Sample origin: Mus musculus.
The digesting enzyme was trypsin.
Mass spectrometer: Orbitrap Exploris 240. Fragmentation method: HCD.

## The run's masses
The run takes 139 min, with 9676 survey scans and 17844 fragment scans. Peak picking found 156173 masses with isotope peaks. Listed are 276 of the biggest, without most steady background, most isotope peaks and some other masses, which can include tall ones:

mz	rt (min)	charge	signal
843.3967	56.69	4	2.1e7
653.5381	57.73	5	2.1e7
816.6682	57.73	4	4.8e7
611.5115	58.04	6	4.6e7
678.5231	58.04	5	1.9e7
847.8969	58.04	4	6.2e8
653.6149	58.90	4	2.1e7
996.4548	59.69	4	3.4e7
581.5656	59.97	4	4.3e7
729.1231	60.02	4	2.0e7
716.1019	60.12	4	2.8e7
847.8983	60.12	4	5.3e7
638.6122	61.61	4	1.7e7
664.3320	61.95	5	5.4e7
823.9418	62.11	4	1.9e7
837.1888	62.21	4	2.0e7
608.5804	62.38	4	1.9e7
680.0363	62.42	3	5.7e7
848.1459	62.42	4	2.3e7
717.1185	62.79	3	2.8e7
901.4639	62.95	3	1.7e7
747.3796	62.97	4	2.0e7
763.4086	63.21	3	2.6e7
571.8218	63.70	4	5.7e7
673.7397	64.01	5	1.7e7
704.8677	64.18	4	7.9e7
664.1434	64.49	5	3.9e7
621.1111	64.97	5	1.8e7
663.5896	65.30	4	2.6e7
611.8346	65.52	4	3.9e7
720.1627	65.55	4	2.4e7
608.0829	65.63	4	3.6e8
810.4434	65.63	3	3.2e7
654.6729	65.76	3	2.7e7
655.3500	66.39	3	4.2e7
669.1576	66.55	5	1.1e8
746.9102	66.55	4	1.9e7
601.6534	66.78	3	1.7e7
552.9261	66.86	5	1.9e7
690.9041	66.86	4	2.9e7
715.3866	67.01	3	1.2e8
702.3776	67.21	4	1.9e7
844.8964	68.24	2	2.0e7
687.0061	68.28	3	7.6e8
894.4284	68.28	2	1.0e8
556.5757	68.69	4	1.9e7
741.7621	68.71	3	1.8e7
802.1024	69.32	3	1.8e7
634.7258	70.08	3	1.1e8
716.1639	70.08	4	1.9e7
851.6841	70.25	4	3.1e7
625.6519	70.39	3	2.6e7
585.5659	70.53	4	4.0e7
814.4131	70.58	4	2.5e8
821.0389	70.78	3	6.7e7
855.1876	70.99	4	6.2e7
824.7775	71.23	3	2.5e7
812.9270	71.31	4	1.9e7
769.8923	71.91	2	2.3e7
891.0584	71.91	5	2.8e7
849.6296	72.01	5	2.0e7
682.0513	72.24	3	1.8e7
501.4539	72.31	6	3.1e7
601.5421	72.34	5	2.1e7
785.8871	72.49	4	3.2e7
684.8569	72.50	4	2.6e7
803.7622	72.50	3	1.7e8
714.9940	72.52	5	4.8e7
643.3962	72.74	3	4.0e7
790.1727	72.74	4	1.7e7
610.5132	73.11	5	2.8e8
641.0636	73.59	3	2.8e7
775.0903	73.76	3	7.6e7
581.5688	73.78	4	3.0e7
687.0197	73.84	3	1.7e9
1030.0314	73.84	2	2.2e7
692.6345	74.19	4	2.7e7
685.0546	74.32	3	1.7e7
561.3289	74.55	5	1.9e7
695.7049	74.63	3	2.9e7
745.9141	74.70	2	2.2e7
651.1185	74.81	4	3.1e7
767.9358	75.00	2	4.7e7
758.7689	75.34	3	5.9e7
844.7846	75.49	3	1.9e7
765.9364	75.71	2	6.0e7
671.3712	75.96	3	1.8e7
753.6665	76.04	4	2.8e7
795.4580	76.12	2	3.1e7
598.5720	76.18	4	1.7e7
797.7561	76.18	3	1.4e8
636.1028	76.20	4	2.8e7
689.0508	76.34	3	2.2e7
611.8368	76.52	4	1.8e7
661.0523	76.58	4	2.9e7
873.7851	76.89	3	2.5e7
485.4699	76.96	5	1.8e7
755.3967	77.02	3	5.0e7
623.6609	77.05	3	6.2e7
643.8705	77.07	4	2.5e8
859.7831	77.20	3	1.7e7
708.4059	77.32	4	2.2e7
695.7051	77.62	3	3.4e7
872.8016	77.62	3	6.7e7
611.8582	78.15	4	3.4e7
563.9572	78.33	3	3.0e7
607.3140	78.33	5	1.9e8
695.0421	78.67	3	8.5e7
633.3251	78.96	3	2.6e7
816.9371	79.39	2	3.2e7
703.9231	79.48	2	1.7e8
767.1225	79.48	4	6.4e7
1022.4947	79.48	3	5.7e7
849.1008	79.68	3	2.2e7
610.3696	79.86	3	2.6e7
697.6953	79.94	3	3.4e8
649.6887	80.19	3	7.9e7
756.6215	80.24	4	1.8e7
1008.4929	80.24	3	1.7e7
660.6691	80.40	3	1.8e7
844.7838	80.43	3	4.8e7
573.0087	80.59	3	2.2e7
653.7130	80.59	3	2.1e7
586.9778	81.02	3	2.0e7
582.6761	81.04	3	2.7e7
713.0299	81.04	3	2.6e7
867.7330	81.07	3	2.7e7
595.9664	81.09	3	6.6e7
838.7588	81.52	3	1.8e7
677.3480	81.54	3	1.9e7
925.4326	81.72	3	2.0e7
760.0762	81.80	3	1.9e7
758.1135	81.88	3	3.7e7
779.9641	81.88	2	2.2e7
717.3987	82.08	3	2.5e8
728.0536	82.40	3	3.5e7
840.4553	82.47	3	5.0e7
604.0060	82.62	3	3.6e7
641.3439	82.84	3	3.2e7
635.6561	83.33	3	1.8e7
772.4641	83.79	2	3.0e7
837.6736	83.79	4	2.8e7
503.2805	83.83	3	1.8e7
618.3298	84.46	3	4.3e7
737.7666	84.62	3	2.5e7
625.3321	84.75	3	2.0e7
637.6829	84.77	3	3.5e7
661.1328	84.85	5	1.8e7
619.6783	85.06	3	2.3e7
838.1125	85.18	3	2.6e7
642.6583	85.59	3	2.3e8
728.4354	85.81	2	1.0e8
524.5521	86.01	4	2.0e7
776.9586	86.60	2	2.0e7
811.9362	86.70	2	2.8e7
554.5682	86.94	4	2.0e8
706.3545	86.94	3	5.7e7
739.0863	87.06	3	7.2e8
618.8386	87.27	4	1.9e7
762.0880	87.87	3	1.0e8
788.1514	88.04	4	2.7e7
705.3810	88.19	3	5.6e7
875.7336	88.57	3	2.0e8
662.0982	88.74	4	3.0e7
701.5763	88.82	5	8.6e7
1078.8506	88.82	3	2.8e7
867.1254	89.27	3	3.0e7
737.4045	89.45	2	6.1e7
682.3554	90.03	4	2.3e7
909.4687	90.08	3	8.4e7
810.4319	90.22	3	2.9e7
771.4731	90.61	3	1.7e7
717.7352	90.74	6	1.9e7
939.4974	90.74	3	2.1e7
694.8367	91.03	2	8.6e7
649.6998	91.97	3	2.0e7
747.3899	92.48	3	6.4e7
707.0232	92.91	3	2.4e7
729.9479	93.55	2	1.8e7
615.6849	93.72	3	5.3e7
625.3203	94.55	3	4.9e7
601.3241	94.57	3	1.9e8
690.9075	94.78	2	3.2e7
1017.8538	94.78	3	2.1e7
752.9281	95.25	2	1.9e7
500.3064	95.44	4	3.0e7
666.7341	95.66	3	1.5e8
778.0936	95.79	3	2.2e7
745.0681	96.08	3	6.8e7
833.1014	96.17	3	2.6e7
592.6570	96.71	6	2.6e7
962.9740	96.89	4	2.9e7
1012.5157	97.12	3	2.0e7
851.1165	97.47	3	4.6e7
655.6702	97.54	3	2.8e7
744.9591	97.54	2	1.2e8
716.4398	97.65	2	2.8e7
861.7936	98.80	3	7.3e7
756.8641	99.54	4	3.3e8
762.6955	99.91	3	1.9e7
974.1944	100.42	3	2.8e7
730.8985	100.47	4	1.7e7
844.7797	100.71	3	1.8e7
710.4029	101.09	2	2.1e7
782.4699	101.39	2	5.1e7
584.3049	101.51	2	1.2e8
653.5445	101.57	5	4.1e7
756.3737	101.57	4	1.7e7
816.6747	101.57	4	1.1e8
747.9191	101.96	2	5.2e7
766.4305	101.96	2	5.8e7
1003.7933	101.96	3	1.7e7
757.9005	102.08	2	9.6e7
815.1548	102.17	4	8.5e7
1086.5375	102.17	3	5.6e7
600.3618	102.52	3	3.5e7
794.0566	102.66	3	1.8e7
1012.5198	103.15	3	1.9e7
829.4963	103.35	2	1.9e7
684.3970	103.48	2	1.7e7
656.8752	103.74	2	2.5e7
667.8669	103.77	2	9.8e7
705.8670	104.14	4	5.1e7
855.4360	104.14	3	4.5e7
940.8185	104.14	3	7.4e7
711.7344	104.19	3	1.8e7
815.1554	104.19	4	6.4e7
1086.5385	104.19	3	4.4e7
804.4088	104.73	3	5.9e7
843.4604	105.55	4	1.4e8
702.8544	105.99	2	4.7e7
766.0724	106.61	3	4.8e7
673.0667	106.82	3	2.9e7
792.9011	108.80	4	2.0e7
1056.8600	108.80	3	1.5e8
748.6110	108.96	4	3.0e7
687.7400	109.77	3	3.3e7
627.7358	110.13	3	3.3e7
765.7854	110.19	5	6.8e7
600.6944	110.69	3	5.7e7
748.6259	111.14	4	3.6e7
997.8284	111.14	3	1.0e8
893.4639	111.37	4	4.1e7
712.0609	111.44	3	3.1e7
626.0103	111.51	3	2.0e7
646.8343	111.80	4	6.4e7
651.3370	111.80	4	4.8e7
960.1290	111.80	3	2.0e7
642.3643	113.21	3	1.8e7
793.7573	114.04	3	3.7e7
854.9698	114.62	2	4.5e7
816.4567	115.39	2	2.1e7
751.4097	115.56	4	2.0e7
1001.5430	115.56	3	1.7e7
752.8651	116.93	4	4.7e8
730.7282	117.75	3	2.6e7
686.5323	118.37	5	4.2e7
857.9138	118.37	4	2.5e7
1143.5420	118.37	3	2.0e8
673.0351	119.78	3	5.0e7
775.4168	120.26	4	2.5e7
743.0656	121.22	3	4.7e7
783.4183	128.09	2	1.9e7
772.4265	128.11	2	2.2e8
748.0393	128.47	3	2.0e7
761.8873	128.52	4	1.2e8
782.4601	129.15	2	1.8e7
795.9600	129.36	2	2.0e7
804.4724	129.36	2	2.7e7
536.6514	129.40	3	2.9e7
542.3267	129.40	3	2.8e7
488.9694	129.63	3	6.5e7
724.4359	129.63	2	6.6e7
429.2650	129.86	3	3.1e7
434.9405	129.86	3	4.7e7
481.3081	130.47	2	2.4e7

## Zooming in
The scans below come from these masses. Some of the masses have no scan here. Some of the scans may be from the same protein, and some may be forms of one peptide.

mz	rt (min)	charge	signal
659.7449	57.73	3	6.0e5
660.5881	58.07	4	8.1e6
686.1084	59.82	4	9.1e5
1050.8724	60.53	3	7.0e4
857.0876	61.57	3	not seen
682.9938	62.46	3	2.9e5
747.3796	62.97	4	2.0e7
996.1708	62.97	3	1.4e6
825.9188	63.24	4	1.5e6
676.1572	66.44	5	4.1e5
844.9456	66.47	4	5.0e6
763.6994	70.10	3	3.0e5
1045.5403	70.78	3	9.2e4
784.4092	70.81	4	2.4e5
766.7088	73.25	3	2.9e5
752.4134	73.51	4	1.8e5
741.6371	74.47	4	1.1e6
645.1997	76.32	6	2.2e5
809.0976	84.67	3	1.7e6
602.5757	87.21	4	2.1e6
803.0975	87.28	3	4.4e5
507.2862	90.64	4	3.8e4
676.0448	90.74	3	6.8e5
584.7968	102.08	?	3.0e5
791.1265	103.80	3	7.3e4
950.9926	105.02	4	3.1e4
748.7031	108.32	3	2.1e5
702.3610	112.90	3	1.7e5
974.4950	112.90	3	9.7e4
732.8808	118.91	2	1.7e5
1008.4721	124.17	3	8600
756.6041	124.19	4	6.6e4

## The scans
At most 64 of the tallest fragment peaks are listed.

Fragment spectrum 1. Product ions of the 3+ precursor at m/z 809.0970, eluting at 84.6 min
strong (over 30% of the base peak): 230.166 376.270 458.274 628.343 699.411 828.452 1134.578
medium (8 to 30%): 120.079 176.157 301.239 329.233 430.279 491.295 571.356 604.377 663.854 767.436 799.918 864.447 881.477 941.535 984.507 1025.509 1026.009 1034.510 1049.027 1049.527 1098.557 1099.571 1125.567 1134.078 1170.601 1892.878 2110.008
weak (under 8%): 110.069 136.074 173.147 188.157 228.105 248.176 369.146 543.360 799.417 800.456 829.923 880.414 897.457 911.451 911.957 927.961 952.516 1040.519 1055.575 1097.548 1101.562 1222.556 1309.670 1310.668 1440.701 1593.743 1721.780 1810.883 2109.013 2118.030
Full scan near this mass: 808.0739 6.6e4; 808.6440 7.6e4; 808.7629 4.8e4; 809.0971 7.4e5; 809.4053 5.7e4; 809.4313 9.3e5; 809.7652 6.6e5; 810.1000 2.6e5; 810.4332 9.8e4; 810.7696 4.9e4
Proposed sequence: (+229.16)-VELQELNDRFANYIDK(+229.16) - 99%
From: Vimentin (Vim, P20152)
Fragment matches: 376.27: y1+, 491.30: y2+, 604.38: y3+, 767.44: y4+, 881.48: y5+, 952.52: y6+, 1099.57: y7+, 628.34: y8++, 799.42: y11++, 927.96: y13++, 984.51: y14++, 1049.03: y15++, 329.23: b1+, 458.27: b2+, 571.36: b3+, 699.41: b4+, 828.45: b5+, 941.54: b6+, 1055.58: b7+, 1170.60: b8+, 663.85: b9++, 829.92: b12++, 911.45: b13++, 1025.51: b15++, 864.45: y5-NH3+, 1040.52: y15-NH3++, 1309.67: b9-NH3+, 301.24: a1+, 430.28: a2+, 543.36: a3+, 800.46: a5+, 120.08: Imm-F, 136.07: Imm-Y, 230.17: cleaved tag, 799.92: y11++ isotope, 911.96: b13++ isotope, 1026.01: b15++ isotope, 1049.53: y15++ isotope, 1310.67: b9-NH3+ isotope

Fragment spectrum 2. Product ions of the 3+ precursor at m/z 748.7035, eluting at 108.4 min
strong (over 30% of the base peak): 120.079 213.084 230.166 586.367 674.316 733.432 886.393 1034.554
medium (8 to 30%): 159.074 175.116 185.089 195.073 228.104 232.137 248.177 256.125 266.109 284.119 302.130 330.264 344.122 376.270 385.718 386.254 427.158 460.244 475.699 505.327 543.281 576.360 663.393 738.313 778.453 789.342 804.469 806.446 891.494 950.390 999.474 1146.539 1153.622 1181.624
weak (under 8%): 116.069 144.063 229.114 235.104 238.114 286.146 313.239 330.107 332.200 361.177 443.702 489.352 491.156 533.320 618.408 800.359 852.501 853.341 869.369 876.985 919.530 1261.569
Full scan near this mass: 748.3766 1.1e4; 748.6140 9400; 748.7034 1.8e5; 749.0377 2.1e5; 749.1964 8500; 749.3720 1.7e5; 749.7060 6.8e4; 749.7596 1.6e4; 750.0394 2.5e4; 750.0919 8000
Proposed sequence: (+42.01)-TSAFK(+229.16)LDFLPDMM(+15.99)VEGR - 60% / (+42.01)-TSAFK(+229.16)LDFLPDM(+15.99)MVEGR - 35%
Same sequence; the site is what is uncertain.
From: CUGBP, Elav-like family member 2 (Celf2, A0AAA9WVX7)
Fragment matches for the first candidate: 175.12: y1+, 232.14: y2+, 361.18: y3+, 460.24: y4+, 738.31: y6+, 853.34: y7+, 950.39: y8+, 475.70: y8++, 144.06: b1+, 302.13: b3+, 806.45: b5+, 919.53: b6+, 1034.55: b7+, 1181.62: b8+, 543.28: y5-CH4SO+, 674.32: y6-CH4SO+, 789.34: y7-CH4SO+, 886.39: y8-CH4SO+, 443.70: y8-CH4SO++, 999.47: y9-CH4SO+, 1146.54: y10-CH4SO+, 1261.57: y11-CH4SO+, 213.08: b2-H2O+, 284.12: b3-H2O+, 116.07: a1+, 778.45: a5+, 1153.62: a8+, 344.12: internal-PDM, 491.16: internal-PDMM(+15.99), 576.36: internal-AFK(+229.16), 586.37: internal-K(+229.16)LD, 618.41: internal-FK(+229.16)L, 663.39: internal-SAFK(+229.16), 733.43: internal-FK(+229.16)LD, 120.08: Imm-F, 230.17: cleaved tag

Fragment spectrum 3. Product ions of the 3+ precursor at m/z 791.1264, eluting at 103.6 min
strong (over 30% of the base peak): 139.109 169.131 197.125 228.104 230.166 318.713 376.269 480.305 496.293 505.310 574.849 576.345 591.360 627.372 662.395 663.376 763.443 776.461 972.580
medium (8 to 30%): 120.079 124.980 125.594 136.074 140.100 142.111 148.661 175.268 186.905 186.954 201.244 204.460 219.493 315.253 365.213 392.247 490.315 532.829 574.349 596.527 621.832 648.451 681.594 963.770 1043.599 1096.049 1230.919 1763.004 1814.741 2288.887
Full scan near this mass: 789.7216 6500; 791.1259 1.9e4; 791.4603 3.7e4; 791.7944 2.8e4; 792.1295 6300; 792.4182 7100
Proposed sequence: unidentified

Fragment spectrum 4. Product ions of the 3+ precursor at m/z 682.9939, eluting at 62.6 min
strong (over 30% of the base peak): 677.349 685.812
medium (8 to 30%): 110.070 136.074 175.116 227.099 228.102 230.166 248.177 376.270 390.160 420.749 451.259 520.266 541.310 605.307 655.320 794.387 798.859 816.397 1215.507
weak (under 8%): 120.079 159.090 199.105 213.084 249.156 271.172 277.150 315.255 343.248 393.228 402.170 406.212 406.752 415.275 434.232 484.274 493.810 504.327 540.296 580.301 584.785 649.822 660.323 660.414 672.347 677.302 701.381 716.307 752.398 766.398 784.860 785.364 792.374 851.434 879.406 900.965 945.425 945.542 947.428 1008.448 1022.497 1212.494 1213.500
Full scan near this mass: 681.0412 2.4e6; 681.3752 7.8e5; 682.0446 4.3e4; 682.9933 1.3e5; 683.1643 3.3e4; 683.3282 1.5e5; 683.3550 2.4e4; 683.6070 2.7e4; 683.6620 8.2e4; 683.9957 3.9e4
Proposed sequence: (+229.16)-YFDRIN(+0.98)ESDPEYLR - 95%
From: Gamma-adducin (Add3, Q9QYB5)
Fragment matches: 175.12: y1+, 451.26: y3+, 580.30: y4+, 677.35: y5+, 792.37: y6+, 879.41: y7+, 1008.45: y8+, 393.23: b1+, 540.30: b2+, 655.32: b3+, 406.21: b4++, 520.27: b6++, 584.79: b7++, 685.81: b9++, 798.86: b11++, 271.17: y2-NH3+, 434.23: y3-NH3+, 660.32: y5-NH3+, 794.39: b4-NH3+, 1022.50: b6-NH3+, 677.30: b9-NH3++, 199.11: internal-PE-CO, 213.08: internal-DP, 227.10: internal-PE, 249.16: internal-YL-CO, 277.15: internal-YL, 390.16: internal-PEY, 120.08: Imm-F, 136.07: Imm-Y, 230.17: cleaved tag

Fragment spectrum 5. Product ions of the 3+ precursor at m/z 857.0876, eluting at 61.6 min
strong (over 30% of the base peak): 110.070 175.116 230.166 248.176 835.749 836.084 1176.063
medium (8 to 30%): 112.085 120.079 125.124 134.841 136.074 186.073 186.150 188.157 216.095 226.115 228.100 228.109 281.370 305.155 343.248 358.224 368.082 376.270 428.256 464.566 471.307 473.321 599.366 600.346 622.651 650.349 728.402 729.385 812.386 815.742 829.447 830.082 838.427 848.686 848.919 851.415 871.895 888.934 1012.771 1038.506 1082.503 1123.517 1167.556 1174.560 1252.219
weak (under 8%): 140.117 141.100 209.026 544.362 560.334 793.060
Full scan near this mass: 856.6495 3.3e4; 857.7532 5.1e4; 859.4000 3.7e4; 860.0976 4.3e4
Proposed sequence: (+229.16)-LQEEM(+15.99)LQREEAESTLQSFR - 90%
From: Vimentin (Vim, P20152)
Fragment matches: 175.12: y1+, 650.35: y5+, 838.43: y7+, 1038.51: y9+, 1167.56: y10+, 343.25: b1+, 471.31: b2+, 600.35: b3+, 729.39: b4+, 305.16: y2-NH3+, 835.75: precursor-CH4SO+++, 851.42: precursor-NH3+++, 112.09: Imm-R-NH3, 120.08: Imm-F, 230.17: cleaved tag, 836.08: precursor-CH4SO+++ isotope

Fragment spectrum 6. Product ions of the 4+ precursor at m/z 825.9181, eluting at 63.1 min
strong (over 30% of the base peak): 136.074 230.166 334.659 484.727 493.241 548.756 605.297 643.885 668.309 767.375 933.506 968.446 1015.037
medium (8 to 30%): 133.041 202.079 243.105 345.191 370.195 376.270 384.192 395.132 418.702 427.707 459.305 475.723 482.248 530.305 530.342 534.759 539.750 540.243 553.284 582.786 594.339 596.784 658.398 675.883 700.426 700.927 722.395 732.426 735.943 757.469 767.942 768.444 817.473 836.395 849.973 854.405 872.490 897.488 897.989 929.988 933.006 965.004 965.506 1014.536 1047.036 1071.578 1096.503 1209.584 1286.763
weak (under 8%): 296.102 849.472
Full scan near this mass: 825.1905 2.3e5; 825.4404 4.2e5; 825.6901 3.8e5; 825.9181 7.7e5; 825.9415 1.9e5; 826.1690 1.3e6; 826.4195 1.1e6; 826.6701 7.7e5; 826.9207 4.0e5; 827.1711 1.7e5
Proposed sequence: (+229.16)-DHADVSNQLYAC(+57.02)YAIGK(+229.16)DVQAM(+15.99)K(+229.16) - 99%
From: V-type proton ATPase subunit B, brain isoform (Atp6v1b2, P62814)
Fragment matches: 376.27: y1+, 594.34: y3+, 722.40: y4+, 675.88: y8++, 732.43: y9++, 767.94: y10++, 849.47: y11++, 965.00: y13++, 345.19: b1+, 482.25: b2+, 553.28: b3+, 668.31: b4+, 334.66: b4++, 767.38: b5+, 384.19: b5++, 854.41: b6+, 427.71: b6++, 968.45: b7+, 484.73: b7++, 1096.50: b8+, 548.76: b8++, 1209.58: b9+, 605.30: b9++, 459.31: y2-CH4SO+, 530.34: y3-CH4SO+, 658.40: y4-CH4SO+, 757.47: y5-CH4SO+, 872.49: y6-CH4SO+, 1286.76: y8-CH4SO+, 643.89: y8-CH4SO++, 700.43: y9-CH4SO++, 735.94: y10-CH4SO++, 817.47: y11-CH4SO++, 933.01: y13-CH4SO++, 836.40: b6-H2O+, 418.70: b6-H2O++, 475.72: b7-H2O++, 539.75: b8-H2O++, 540.24: b8-NH3++, 596.78: b9-NH3++, 202.08: internal-SN, 243.11: internal-NQ, 395.13: internal-YAC(+57.02), 530.31: internal-GK(+229.16)D, 133.04: Imm-C(cam), 136.07: Imm-Y, 230.17: cleaved tag, 700.93: y9-CH4SO++ isotope, 768.44: y10++ isotope, 849.97: y11++ isotope, 933.51: y13-CH4SO++ isotope, 965.51: y13++ isotope

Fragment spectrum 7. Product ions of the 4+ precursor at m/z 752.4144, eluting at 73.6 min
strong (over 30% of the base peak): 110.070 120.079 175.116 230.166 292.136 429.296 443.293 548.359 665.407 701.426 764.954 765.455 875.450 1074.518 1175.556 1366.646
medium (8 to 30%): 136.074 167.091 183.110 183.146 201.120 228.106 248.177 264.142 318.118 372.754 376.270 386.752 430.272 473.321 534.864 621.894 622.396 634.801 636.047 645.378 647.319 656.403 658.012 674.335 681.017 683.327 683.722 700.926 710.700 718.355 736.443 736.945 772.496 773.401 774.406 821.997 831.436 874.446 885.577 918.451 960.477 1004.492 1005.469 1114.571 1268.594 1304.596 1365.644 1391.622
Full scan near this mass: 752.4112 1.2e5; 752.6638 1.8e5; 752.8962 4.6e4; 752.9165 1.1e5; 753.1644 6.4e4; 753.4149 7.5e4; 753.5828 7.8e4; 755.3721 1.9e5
Proposed sequence: (+229.16)-GQK(+229.16)IPIFSAAGLPH(+57.02)NEIAAQIC(+57.02)R - 90%
From: V-type proton ATPase subunit B, brain isoform (Atp6v1b2, P62814) (or a close relative)
Fragment matches: 175.12: y1+, 647.32: y5+, 718.36: y6+, 831.44: y7+, 960.48: y8+, 1074.52: y9+, 1268.59: y10+, 634.80: y10++, 1365.64: y11+, 683.33: y11++, 772.50: b3+, 386.75: b3++, 885.58: b4+, 443.29: b4++, 548.36: b6++, 621.89: b7++, 665.41: b8++, 700.93: b9++, 736.44: b10++, 764.95: b11++, 318.12: y2-NH3+, 1004.49: y18-NH3++, 656.40: b8-H2O++, 264.14: internal-PH(+57.02)-CO, 292.14: internal-PH(+57.02), 110.07: Imm-H, 120.08: Imm-F, 230.17: cleaved tag, 622.40: b7++ isotope, 701.43: b9++ isotope, 736.95: b10++ isotope, 765.46: b11++ isotope, 1366.65: y11+ isotope

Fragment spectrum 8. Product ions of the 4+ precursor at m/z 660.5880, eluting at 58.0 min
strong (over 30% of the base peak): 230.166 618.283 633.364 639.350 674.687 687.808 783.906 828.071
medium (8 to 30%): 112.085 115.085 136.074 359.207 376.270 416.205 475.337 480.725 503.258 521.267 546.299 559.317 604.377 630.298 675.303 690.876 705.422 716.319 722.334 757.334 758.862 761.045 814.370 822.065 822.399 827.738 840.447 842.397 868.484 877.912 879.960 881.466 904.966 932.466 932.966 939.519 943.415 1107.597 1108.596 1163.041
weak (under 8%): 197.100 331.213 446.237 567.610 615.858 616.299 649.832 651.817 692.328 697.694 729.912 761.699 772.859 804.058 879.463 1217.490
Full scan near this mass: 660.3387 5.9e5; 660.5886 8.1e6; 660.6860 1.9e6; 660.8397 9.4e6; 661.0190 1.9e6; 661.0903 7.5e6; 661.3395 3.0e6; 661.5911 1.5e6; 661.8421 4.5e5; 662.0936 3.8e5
Proposed sequence: (+229.16)-ESGN(+0.98)GRELGEDGLRAYTEVK(+229.16) - 99%
From: Aldehyde dehydrogenase X, mitochondrial (Aldh1b1, Q9CZS1)
Fragment matches: 376.27: y1+, 475.34: y2+, 604.38: y3+, 705.42: y4+, 868.48: y5+, 939.52: y6+, 633.36: y9++, 690.88: y10++, 783.91: y12++, 840.45: y13++, 904.97: y14++, 674.69: y16+++, 761.05: y19+++, 359.21: b1+, 446.24: b2+, 503.26: b3+, 618.28: b4+, 675.30: b5+, 416.21: b6++, 480.73: b7++, 630.30: b10++, 687.81: b11++, 716.32: b12++, 772.86: b13++, 567.61: b14+++, 722.33: b18+++, 814.37: b6-NH3+, 943.42: b7-NH3+, 842.40: b14-NH3++, 877.91: b15-NH3++, 331.21: a1+, 112.09: Imm-R-NH3, 136.07: Imm-Y, 230.17: cleaved tag

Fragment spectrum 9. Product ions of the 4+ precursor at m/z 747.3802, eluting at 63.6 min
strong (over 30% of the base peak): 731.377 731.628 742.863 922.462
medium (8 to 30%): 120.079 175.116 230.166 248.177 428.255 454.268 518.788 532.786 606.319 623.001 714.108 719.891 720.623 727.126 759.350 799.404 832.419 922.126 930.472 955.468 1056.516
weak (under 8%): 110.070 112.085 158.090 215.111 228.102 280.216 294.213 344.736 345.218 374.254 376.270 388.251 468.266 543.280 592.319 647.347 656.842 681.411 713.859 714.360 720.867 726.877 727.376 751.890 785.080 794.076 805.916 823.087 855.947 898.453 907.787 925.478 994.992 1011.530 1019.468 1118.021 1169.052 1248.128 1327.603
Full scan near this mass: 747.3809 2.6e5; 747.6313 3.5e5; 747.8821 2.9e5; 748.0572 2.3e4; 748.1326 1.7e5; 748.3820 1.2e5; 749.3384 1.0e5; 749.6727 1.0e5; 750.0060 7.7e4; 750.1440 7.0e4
Proposed sequence: (+229.16)-K(+229.16)TSC(+57.02)EFTGDILRTPVSEDM(+15.99)LGR - 99%
From: V-type proton ATPase subunit B, brain isoform (Atp6v1b2, P62814)
Fragment matches: 175.12: y1+, 345.22: y3+, 1019.47: y9+, 751.89: y13++, 294.21: b1++, 344.74: b2++, 388.25: b3++, 468.27: b4++, 532.79: b5++, 606.32: b6++, 656.84: b7++, 742.86: b9++, 799.40: b10++, 855.95: b11++, 623.00: b12+++, 794.08: b17+++, 1248.13: b18++, 832.42: b18+++, 158.09: y1-NH3+, 215.11: y2-NH3+, 428.26: y4-CH4SO+, 543.28: y5-CH4SO+, 759.35: y7-CH4SO+, 955.47: y9-CH4SO+, 1056.52: y10-CH4SO+, 719.89: y13-CH4SO++, 925.48: b12-NH3++, 731.38: precursor-CH4SO++++, 454.27: internal-RTPV, 112.09: Imm-R-NH3, 120.08: Imm-F, 230.17: cleaved tag, 731.63: precursor-CH4SO++++ isotope

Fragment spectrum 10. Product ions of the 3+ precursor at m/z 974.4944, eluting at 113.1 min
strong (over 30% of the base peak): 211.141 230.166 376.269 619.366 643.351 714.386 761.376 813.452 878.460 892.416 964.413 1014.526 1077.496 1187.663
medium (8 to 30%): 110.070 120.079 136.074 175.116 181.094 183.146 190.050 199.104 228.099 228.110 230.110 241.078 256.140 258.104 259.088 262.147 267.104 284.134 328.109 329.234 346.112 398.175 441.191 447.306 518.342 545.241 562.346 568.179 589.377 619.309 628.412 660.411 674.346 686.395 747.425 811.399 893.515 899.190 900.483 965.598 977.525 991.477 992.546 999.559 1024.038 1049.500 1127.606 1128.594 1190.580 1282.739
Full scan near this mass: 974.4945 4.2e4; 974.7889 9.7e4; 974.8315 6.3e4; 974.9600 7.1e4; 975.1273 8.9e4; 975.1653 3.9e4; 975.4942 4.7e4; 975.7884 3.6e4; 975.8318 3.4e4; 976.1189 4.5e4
Proposed sequence: HEPVGVC(+57.02)GQIIPWNFPLVMQGWK(+229.16) - 99%
From: Aldehyde dehydrogenase X, mitochondrial (Aldh1b1, Q9CZS1)
Fragment matches: 376.27: y1+, 562.35: y2+, 619.37: y3+, 747.43: y4+, 878.46: y5+, 977.53: y6+, 1187.66: y8+, 267.10: b2+, 619.31: b6+, 964.41: b9+, 1077.50: b10+, 1190.58: b11+, 1049.50: a10+, 346.11: internal-C(+57.02)GQ, 398.18: internal-PWN, 545.24: internal-PWNF, 110.07: Imm-H, 120.08: Imm-F, 230.17: cleaved tag

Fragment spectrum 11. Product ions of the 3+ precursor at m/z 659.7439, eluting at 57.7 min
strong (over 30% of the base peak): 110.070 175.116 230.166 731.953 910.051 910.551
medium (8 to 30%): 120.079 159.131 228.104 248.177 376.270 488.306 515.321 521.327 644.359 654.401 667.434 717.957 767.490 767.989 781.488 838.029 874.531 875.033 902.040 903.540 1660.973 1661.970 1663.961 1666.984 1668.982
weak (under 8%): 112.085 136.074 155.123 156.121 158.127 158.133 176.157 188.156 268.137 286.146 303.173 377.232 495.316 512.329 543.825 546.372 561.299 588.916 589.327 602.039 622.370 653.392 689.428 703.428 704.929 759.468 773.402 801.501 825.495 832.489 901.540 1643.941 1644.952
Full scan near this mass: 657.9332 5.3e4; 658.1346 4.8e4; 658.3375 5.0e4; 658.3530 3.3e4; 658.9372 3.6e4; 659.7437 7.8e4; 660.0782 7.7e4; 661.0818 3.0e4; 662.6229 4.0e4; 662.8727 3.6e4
Proposed sequence: (+229.16)-FK(+229.16)K(+229.16)IEEVIQR - 99%
From: Aldehyde dehydrogenase X, mitochondrial (Aldh1b1, Q9CZS1)
Fragment matches: 175.12: y1+, 303.17: y2+, 515.32: y4+, 644.36: y5+, 773.40: y6+, 622.37: y8++, 377.23: b1+, 546.37: b3++, 667.43: b5++, 731.95: b6++, 781.49: b7++, 838.03: b8++, 286.15: y2-NH3+, 112.09: Imm-R-NH3, 120.08: Imm-F, 230.17: cleaved tag

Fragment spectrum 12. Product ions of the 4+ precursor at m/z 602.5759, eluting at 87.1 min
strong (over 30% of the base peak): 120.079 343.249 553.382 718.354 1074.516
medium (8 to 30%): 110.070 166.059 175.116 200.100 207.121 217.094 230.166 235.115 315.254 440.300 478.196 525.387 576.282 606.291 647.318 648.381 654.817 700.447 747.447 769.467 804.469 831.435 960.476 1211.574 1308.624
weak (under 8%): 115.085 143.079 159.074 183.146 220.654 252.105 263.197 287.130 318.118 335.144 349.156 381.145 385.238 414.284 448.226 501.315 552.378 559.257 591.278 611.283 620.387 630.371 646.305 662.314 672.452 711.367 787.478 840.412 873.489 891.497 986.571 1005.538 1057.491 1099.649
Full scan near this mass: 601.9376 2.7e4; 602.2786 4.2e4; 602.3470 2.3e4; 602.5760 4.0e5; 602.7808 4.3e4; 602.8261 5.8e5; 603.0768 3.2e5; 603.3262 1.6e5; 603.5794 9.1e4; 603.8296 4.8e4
Compared with scan 7, this peptide measures about 599.35 Da lighter. Shared peaks include scan 7's y1+, y5+, y6+, y7+, y8+ and y9+.
Proposed sequence: (+229.16)-IPIFSAAGLPHNEIAAQIC(+57.02)R - 99%
From: V-type proton ATPase subunit B, brain isoform (Atp6v1b2, P62814) (or a close relative)
Fragment matches: 175.12: y1+, 335.14: y2+, 448.23: y3+, 576.28: y4+, 647.32: y5+, 718.35: y6+, 831.44: y7+, 960.48: y8+, 1074.52: y9+, 1211.57: y10+, 606.29: y10++, 1308.62: y11+, 654.82: y11++, 343.25: b1+, 440.30: b2+, 553.38: b3+, 700.45: b4+, 787.48: b5+, 986.57: b8+, 1099.65: b9+, 318.12: y2-NH3+, 559.26: y4-NH3+, 1057.49: y9-NH3+, 646.31: y11-NH3++, 769.47: b5-H2O+, 315.25: a1+, 525.39: a3+, 672.45: a4+, 115.09: internal-AA-CO, 143.08: internal-AA, 159.07: internal-SA, 200.10: internal-AQ, 207.12: internal-PH-CO, 235.12: internal-PH, 252.11: internal-HN, 287.13: internal-SAAG, 349.16: internal-PHN, 381.15: internal-HNE, 478.20: internal-PHNE, 591.28: internal-PHNEI, 662.31: internal-PHNEIA, 110.07: Imm-H, 120.08: Imm-F, 230.17: cleaved tag

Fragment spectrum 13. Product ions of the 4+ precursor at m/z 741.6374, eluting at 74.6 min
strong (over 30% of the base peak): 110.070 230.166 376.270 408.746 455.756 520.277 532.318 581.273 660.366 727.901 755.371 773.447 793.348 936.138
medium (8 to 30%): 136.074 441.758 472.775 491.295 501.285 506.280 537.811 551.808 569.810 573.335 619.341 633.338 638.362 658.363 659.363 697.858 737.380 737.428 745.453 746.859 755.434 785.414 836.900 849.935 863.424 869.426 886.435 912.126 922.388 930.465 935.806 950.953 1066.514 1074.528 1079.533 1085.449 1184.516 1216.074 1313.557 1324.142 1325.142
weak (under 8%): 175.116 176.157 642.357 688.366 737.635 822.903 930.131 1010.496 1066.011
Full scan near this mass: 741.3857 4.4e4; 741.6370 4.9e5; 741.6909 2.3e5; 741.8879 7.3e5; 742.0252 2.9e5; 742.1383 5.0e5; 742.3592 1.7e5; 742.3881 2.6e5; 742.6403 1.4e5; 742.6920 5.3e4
Proposed sequence: (+229.16)-NK(+229.16)DQGTYEDYVEGLRVFDK(+229.16) - 99%
From: Myosin light polypeptide 6 (Myl6, Q60605)
Fragment matches: 376.27: y1+, 491.30: y2+, 638.36: y3+, 737.43: y4+, 532.32: y7++, 727.90: y10++, 785.41: y11++, 849.94: y12++, 1010.50: y15++, 1074.53: y16++, 408.75: b3++, 472.78: b4++, 501.29: b5++, 551.81: b6++, 633.34: b7++, 697.86: b8++, 755.37: b9++, 836.90: b10++, 886.44: b11++, 950.95: b12++, 863.42: b18+++, 1066.01: y16-NH3++, 746.86: b9-NH3++, 737.38: precursor-NH3++++, 658.36: internal-K(+229.16)DQG, 136.07: Imm-Y, 230.17: cleaved tag, 737.64: precursor-NH3++++ isotope, 1066.51: y16-NH3++ isotope

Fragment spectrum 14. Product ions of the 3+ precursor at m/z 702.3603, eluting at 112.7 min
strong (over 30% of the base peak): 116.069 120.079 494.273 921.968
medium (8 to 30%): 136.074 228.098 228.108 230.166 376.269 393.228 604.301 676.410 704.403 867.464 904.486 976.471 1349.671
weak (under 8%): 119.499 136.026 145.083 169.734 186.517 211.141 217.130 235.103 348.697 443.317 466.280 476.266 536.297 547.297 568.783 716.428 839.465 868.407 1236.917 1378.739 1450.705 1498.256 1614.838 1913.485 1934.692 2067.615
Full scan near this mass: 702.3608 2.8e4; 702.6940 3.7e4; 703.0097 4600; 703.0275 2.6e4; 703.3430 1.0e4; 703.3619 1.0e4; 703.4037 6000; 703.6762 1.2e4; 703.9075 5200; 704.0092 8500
Proposed sequence: no reliable match

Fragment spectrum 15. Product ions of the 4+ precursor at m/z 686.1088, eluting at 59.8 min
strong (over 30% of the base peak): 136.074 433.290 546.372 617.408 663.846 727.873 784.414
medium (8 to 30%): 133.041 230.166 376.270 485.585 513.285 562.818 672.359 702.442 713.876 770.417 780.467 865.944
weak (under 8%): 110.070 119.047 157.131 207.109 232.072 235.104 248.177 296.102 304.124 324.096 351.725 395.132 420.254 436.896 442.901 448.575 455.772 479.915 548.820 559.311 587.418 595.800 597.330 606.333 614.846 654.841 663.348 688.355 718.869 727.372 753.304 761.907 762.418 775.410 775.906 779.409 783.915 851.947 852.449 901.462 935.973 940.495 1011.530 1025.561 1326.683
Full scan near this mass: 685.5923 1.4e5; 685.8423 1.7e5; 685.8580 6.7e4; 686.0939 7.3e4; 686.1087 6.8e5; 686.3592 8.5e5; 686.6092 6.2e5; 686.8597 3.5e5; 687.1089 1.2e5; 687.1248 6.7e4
Proposed sequence: (+229.16)-K(+229.16)DHADVSN(+0.98)QLYAC(+57.02)YAIGK(+229.16) - 98%
From: V-type proton ATPase subunit B, brain isoform (Atp6v1b2, P62814)
Fragment matches: 376.27: y1+, 433.29: y2+, 546.37: y3+, 617.41: y4+, 780.47: y5+, 940.50: y6+, 1011.53: y7+, 587.42: b1+, 702.44: b2+, 351.73: b2++, 420.25: b3++, 455.77: b4++, 1025.56: b5+, 513.29: b5++, 562.82: b6++, 606.33: b7++, 1326.68: b8+, 663.85: b8++, 442.90: b8+++, 727.87: b9++, 485.59: b9+++, 784.41: b10++, 865.94: b11++, 901.46: b12++, 597.33: b7-H2O++, 654.84: b8-H2O++, 718.87: b9-H2O++, 775.41: b10-H2O++, 775.91: b10-NH3++, 207.11: internal-YA-CO, 232.07: internal-AC(+57.02), 235.10: internal-YA, 296.10: internal-C(+57.02)Y-CO, 324.10: internal-C(+57.02)Y, 395.13: internal-YAC(+57.02), 110.07: Imm-H, 133.04: Imm-C(cam), 136.07: Imm-Y, 230.17: cleaved tag

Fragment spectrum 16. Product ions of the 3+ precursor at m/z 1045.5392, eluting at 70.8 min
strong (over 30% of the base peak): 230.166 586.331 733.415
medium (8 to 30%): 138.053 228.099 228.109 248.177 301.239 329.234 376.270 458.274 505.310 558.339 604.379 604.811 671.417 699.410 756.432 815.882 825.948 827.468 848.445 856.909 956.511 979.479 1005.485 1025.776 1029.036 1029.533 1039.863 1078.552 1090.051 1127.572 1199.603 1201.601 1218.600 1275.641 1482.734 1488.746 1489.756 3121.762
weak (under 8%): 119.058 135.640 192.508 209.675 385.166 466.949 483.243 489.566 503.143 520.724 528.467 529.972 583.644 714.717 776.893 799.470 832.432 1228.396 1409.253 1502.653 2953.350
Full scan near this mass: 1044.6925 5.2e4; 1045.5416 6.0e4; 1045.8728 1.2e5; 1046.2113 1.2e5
Proposed sequence: (+229.16)-VEQLGAEGNVEESQK(+229.16)VMDEVEK(+229.16) - 99%
From: Putative RNA-binding protein Luc7-like 2 (Luc7l2, Q7TNC4)
Fragment matches: 376.27: y1+, 505.31: y2+, 604.38: y3+, 733.42: y4+, 848.45: y5+, 979.48: y6+, 1078.55: y7+, 825.95: y10++, 1090.05: y15++, 1218.60: y18++, 329.23: b1+, 458.27: b2+, 586.33: b3+, 699.41: b4+, 756.43: b5+, 827.47: b6+, 956.51: b7+, 1127.57: b9+, 1029.04: b15++, 1201.60: b18++, 301.24: a1+, 558.34: a3+, 671.42: a4+, 799.47: a6+, 1039.86: precursor-NH3+++, 230.17: cleaved tag, 1029.53: b15++ isotope

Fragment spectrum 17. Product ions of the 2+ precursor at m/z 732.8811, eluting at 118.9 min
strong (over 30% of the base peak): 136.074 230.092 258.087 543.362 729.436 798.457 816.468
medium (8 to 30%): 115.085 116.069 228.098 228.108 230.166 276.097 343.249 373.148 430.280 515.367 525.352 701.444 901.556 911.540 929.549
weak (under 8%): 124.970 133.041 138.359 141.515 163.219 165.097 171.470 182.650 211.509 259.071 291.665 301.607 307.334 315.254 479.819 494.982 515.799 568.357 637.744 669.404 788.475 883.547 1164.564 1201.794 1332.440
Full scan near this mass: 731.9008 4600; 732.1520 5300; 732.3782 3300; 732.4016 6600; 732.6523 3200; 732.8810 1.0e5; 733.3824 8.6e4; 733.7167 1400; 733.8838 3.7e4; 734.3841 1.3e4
Proposed sequence: (+229.16)-ISIWSLYPC(+57.02)P - 99%
From: Guanine nucleotide-binding protein subunit beta-like protein 1 (Gnb1l, Q9EQ15)
Fragment matches: 116.07: y1+, 276.10: y2+, 373.15: y3+, 343.25: b1+, 430.28: b2+, 543.36: b3+, 729.44: b4+, 816.47: b5+, 929.55: b6+, 258.09: y2-H2O+, 525.35: b3-H2O+, 798.46: b5-H2O+, 911.54: b6-H2O+, 315.25: a1+, 515.37: a3+, 701.44: a4+, 788.48: a5+, 901.56: a6+, 133.04: Imm-C(cam), 136.07: Imm-Y, 230.17: cleaved tag

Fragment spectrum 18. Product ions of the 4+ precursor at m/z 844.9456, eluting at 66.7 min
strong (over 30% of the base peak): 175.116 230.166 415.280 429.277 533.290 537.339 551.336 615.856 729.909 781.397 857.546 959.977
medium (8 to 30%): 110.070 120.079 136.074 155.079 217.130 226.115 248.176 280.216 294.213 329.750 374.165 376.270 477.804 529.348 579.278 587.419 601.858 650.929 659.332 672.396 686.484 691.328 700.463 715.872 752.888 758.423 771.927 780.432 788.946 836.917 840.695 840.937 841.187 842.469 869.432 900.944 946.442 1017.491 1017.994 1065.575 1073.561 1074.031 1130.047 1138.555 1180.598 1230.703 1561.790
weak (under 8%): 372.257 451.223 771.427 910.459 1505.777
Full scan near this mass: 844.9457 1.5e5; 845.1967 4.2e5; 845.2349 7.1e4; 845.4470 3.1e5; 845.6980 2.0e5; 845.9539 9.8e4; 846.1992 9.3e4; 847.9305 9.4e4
Proposed sequence: (+229.16)-K(+229.16)VGNPFELDTQQGPQVDK(+229.16)EQFER - 99%
From: Aldehyde dehydrogenase X, mitochondrial (Aldh1b1, Q9CZS1)
Fragment matches: 175.12: y1+, 451.22: y3+, 226.12: y3++, 579.28: y4+, 1065.58: y6+, 533.29: y6++, 1180.60: y7+, 752.89: y10++, 1561.79: y11+, 781.40: y11++, 959.98: y14++, 1017.49: y15++, 1074.03: y16++, 1138.56: y17++, 587.42: b1+, 294.21: b1++, 686.48: b2+, 372.26: b3++, 857.55: b4+, 429.28: b4++, 477.80: b5++, 551.34: b6++, 1230.70: b7+, 615.86: b7++, 672.40: b8++, 729.91: b9++, 780.43: b10++, 836.92: y12-NH3++, 900.94: y13-NH3++, 1130.05: y17-NH3++, 771.43: b10-H2O++, 771.93: b10-NH3++, 840.70: precursor-NH3++++, 155.08: internal-GP, 374.17: internal-PFE, 120.08: Imm-F, 230.17: cleaved tag, 1017.99: y15++ isotope

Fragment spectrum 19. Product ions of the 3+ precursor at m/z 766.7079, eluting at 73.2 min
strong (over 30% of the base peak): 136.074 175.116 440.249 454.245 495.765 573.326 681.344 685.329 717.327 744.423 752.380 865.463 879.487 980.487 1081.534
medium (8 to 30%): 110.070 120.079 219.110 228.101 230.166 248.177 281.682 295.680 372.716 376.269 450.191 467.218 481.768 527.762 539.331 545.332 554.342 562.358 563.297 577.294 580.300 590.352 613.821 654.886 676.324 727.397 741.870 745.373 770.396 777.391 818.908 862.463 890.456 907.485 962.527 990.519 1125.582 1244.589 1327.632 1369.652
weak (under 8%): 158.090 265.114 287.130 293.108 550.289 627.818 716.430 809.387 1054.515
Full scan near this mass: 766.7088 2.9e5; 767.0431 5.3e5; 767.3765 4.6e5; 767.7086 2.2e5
Proposed sequence: (+229.16)-RGFPGYM(+15.99)YTDLATIYER - 99%
From: V-type proton ATPase subunit B, brain isoform (Atp6v1b2, P62814) (or a close relative)
Fragment matches: 175.12: y1+, 467.22: y3+, 580.30: y4+, 681.34: y5+, 752.38: y6+, 865.46: y7+, 980.49: y8+, 1081.53: y9+, 1244.59: y10+, 590.35: b3+, 295.68: b3++, 744.42: b5+, 372.72: b5++, 907.49: b6+, 454.25: b6++, 1054.52: b7+, 527.76: b7++, 717.33: b10++, 809.39: b12++, 158.09: y1-NH3+, 287.13: y2-NH3+, 450.19: y3-NH3+, 1327.63: y11-CH4SO+, 573.33: b3-NH3+, 727.40: b5-NH3+, 890.46: b6-NH3+, 990.52: b7-CH4SO+, 1369.65: b10-CH4SO+, 562.36: a3+, 716.43: a5+, 879.49: a6+, 745.37: precursor-CH4SO+++, 265.11: internal-YT, 293.11: internal-YE, 120.08: Imm-F, 136.07: Imm-Y, 230.17: cleaved tag

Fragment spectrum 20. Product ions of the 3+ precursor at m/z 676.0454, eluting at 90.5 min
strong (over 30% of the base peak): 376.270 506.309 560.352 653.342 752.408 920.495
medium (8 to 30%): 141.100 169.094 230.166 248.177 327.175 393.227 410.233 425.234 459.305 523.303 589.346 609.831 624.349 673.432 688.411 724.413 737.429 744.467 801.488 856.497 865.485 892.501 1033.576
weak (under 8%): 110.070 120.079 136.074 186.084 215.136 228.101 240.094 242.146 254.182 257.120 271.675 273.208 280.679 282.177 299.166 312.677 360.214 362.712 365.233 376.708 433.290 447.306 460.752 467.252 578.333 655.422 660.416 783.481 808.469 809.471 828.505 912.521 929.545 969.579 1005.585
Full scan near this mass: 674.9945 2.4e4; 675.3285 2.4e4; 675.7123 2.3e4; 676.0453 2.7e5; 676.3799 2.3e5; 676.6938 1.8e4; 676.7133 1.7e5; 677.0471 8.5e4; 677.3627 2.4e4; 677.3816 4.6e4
Proposed sequence: (+229.16)-YLM(+15.99)VPALQGALTM(+15.99)K(+229.16) - 99%
From: Immunoglobulin-binding protein 1 (Igbp1, Q61249)
Fragment matches: 376.27: y1+, 523.30: y2+, 624.35: y3+, 312.68: y3++, 737.43: y4+, 808.47: y5+, 865.49: y6+, 393.23: b1+, 506.31: b2+, 653.34: b3+, 752.41: b4+, 920.50: b6+, 1033.58: b7+, 459.31: y2-CH4SO+, 560.35: y3-CH4SO+, 280.68: y3-CH4SO++, 673.43: y4-CH4SO+, 360.21: y4-H2O++, 744.47: y5-CH4SO+, 801.49: y6-CH4SO+, 929.55: y7-CH4SO+, 589.35: b3-CH4SO+, 688.41: b4-CH4SO+, 856.50: b6-CH4SO+, 969.58: b7-CH4SO+, 365.23: a1+, 724.41: a4+, 892.50: a6+, 1005.59: a7+, 141.10: internal-PA-CO, 169.09: internal-PA, 186.08: internal-QG, 215.14: internal-LT, 242.15: internal-LQ, 257.12: internal-QGA, 282.18: internal-PAL, 299.17: internal-LQG, 410.23: internal-PALQ, 467.25: internal-PALQG, 136.07: Imm-Y, 230.17: cleaved tag

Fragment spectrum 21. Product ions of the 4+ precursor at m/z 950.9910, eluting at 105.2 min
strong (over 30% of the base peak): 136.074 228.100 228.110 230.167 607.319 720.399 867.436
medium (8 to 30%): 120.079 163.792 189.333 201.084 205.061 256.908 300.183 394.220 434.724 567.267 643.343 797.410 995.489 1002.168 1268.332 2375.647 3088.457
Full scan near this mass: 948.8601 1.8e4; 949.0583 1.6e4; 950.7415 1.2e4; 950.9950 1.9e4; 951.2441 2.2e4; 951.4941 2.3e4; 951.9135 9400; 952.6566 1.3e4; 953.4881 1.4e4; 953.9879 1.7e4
Proposed sequence: unknown

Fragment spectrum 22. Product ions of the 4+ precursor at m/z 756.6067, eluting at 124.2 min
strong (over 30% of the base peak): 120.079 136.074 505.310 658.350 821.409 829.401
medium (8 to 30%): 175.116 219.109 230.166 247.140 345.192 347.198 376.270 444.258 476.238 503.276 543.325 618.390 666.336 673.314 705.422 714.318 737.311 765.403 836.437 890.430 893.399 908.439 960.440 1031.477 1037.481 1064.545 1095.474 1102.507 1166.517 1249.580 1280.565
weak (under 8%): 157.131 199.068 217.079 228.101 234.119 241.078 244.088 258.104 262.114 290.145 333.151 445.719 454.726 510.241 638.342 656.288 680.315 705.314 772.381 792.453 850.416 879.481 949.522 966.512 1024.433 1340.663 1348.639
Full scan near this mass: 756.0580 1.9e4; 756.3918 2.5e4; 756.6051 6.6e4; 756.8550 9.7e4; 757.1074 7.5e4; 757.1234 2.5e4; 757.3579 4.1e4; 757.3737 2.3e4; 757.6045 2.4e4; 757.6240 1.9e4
Proposed sequence: (+229.16)-DVVDYSEENFAIVFAAMGVNM(+15.99)ETAR - 99%
From: V-type proton ATPase subunit B, brain isoform (Atp6v1b2, P62814)
Fragment matches: 175.12: y1+, 347.20: y3+, 476.24: y4+, 737.31: y6+, 893.40: y8+, 1024.43: y9+, 1095.47: y10+, 1166.52: y11+, 345.19: b1+, 444.26: b2+, 543.33: b3+, 658.35: b4+, 821.41: b5+, 908.44: b6+, 1037.48: b7+, 1280.57: b9+, 673.31: y6-CH4SO+, 772.38: y7-CH4SO+, 829.40: y8-CH4SO+, 960.44: y9-CH4SO+, 1031.48: y10-CH4SO+, 1102.51: y11-CH4SO+, 1249.58: y12-CH4SO+, 1348.64: y13-CH4SO+, 890.43: b6-H2O+, 199.07: internal-SE-H2O, 217.08: internal-SE, 219.11: internal-FA, 234.12: internal-NF-CO, 244.09: internal-EN, 247.14: internal-VF, 262.11: internal-NF, 290.15: internal-FAA, 333.15: internal-NFA, 120.08: Imm-F, 136.07: Imm-Y, 230.17: cleaved tag
Probable co-eluting peptide: (+229.16)-LC(+57.02)YVALDFEQEM(+15.99)ATAASSSSLEK(+229.16) [z=4] - 376.27: y1+, 503.28: b2+, 505.31: y2+, 618.39: y3+, 666.34: b3+, 705.42: y4+, 765.40: b4+, 792.45: y5+, 836.44: b5+, 879.48: y6+, 949.52: b6+, 966.51: y7+, 1064.55: b7+

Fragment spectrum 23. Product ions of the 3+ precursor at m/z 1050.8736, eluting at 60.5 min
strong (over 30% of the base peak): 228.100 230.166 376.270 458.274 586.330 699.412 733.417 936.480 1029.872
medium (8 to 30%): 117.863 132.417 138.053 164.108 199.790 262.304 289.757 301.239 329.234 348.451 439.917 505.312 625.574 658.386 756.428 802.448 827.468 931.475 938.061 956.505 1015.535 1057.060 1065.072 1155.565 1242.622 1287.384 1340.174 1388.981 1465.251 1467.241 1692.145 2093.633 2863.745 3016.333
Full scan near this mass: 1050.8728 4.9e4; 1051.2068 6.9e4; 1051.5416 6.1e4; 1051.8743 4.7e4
Relative to scan 16, this peptide measures about 16.00 Da heavier. Shared peaks include that scan's b3+, b4+, b5+, b6+, b7+, y1+, y2+ and y4+.
Proposed sequence: (+229.16)-VEQLGAEGNVEESQK(+229.16)VM(+15.99)DEVEK(+229.16) - 90%
From: Putative RNA-binding protein Luc7-like 2 (Luc7l2, Q7TNC4)
Fragment matches: 376.27: y1+, 505.31: y2+, 733.42: y4+, 329.23: b1+, 458.27: b2+, 586.33: b3+, 699.41: b4+, 756.43: b5+, 827.47: b6+, 956.51: b7+, 931.48: y6-CH4SO+, 301.24: a1+, 230.17: cleaved tag

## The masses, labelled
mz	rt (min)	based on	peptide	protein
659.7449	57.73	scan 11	(+229.16)-FK(+229.16)K(+229.16)IEEVIQR	Aldh1b1
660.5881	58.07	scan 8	(+229.16)-ESGN(+0.98)GRELGEDGLRAYTEVK(+229.16)	Aldh1b1
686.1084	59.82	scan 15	(+229.16)-K(+229.16)DHADVSN(+0.98)QLYAC(+57.02)YAIGK(+229.16)	Atp6v1b2
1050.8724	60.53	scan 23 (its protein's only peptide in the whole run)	(+229.16)-VEQLGAEGNVEESQK(+229.16)VM(+15.99)DEVEK(+229.16)	Luc7l2 (rests on one peptide)
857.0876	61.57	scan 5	(+229.16)-LQEEM(+15.99)LQREEAESTLQSFR	Vim
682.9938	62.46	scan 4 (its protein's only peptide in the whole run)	(+229.16)-YFDRIN(+0.98)ESDPEYLR	Add3 (rests on one peptide)
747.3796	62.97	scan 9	(+229.16)-K(+229.16)TSC(+57.02)EFTGDILRTPVSEDM(+15.99)LGR	Atp6v1b2
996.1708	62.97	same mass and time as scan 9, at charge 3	(+229.16)-K(+229.16)TSC(+57.02)EFTGDILRTPVSEDM(+15.99)LGR	Atp6v1b2
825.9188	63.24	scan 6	(+229.16)-DHADVSNQLYAC(+57.02)YAIGK(+229.16)DVQAM(+15.99)K(+229.16)	Atp6v1b2
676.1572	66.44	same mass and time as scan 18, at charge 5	(+229.16)-K(+229.16)VGNPFELDTQQGPQVDK(+229.16)EQFER	Aldh1b1
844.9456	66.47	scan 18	(+229.16)-K(+229.16)VGNPFELDTQQGPQVDK(+229.16)EQFER	Aldh1b1
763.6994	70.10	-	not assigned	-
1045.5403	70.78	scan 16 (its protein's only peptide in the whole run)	(+229.16)-VEQLGAEGNVEESQK(+229.16)VMDEVEK(+229.16)	Luc7l2 (rests on one peptide)
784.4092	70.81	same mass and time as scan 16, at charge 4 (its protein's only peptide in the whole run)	(+229.16)-VEQLGAEGNVEESQK(+229.16)VMDEVEK(+229.16)	Luc7l2 (rests on one peptide)
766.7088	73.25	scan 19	(+229.16)-RGFPGYM(+15.99)YTDLATIYER	Atp6v1b2 (or a close relative)
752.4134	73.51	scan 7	(+229.16)-GQK(+229.16)IPIFSAAGLPH(+57.02)NEIAAQIC(+57.02)R	Atp6v1b2 (or a close relative)
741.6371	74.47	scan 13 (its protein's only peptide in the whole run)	(+229.16)-NK(+229.16)DQGTYEDYVEGLRVFDK(+229.16)	Myl6 (rests on one peptide)
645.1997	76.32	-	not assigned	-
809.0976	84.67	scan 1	(+229.16)-VELQELNDRFANYIDK(+229.16)	Vim
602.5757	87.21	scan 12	(+229.16)-IPIFSAAGLPHNEIAAQIC(+57.02)R	Atp6v1b2 (or a close relative)
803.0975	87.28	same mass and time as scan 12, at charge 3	(+229.16)-IPIFSAAGLPHNEIAAQIC(+57.02)R	Atp6v1b2 (or a close relative)
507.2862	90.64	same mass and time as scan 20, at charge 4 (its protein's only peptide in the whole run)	(+229.16)-YLM(+15.99)VPALQGALTM(+15.99)K(+229.16)	Igbp1 (rests on one peptide)
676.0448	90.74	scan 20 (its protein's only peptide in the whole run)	(+229.16)-YLM(+15.99)VPALQGALTM(+15.99)K(+229.16)	Igbp1 (rests on one peptide)
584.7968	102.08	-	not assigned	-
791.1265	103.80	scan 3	not assigned	-
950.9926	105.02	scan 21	not assigned	-
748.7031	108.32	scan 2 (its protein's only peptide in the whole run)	(+42.01)-TSAFK(+229.16)LDFLPDMM(+15.99)VEGR (site uncertain)	Celf2 (rests on one peptide)
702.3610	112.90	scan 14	not assigned	-
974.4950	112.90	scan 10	HEPVGVC(+57.02)GQIIPWNFPLVMQGWK(+229.16)	Aldh1b1
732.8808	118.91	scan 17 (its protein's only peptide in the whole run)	(+229.16)-ISIWSLYPC(+57.02)P	Gnb1l (rests on one peptide)
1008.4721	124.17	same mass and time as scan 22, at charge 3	(+229.16)-DVVDYSEENFAIVFAAMGVNM(+15.99)ETAR	Atp6v1b2
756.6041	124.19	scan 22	(+229.16)-DVVDYSEENFAIVFAAMGVNM(+15.99)ETAR	Atp6v1b2

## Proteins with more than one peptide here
- Scans 1 and 5: 2 peptides of Vimentin (Vim, P20152). These scans cover residues 105-120 and 189-207 of its 466 residues.
- Scans 6, 7, 9, 12, 15, 19 and 22: 7 peptides of V-type proton ATPase subunit B, brain isoform (Atp6v1b2, P62814). These scans cover residues 109-130, 186-208, 218-242, 321-337 and 413-436 of its 511 residues. 3 of the peptides could also come from a close relative.
- Scans 8, 10, 11 and 18: 4 peptides of Aldehyde dehydrogenase X, mitochondrial (Aldh1b1, Q9CZS1). These scans cover residues 175-197, 349-371, 429-438 and 489-508 of its 519 residues.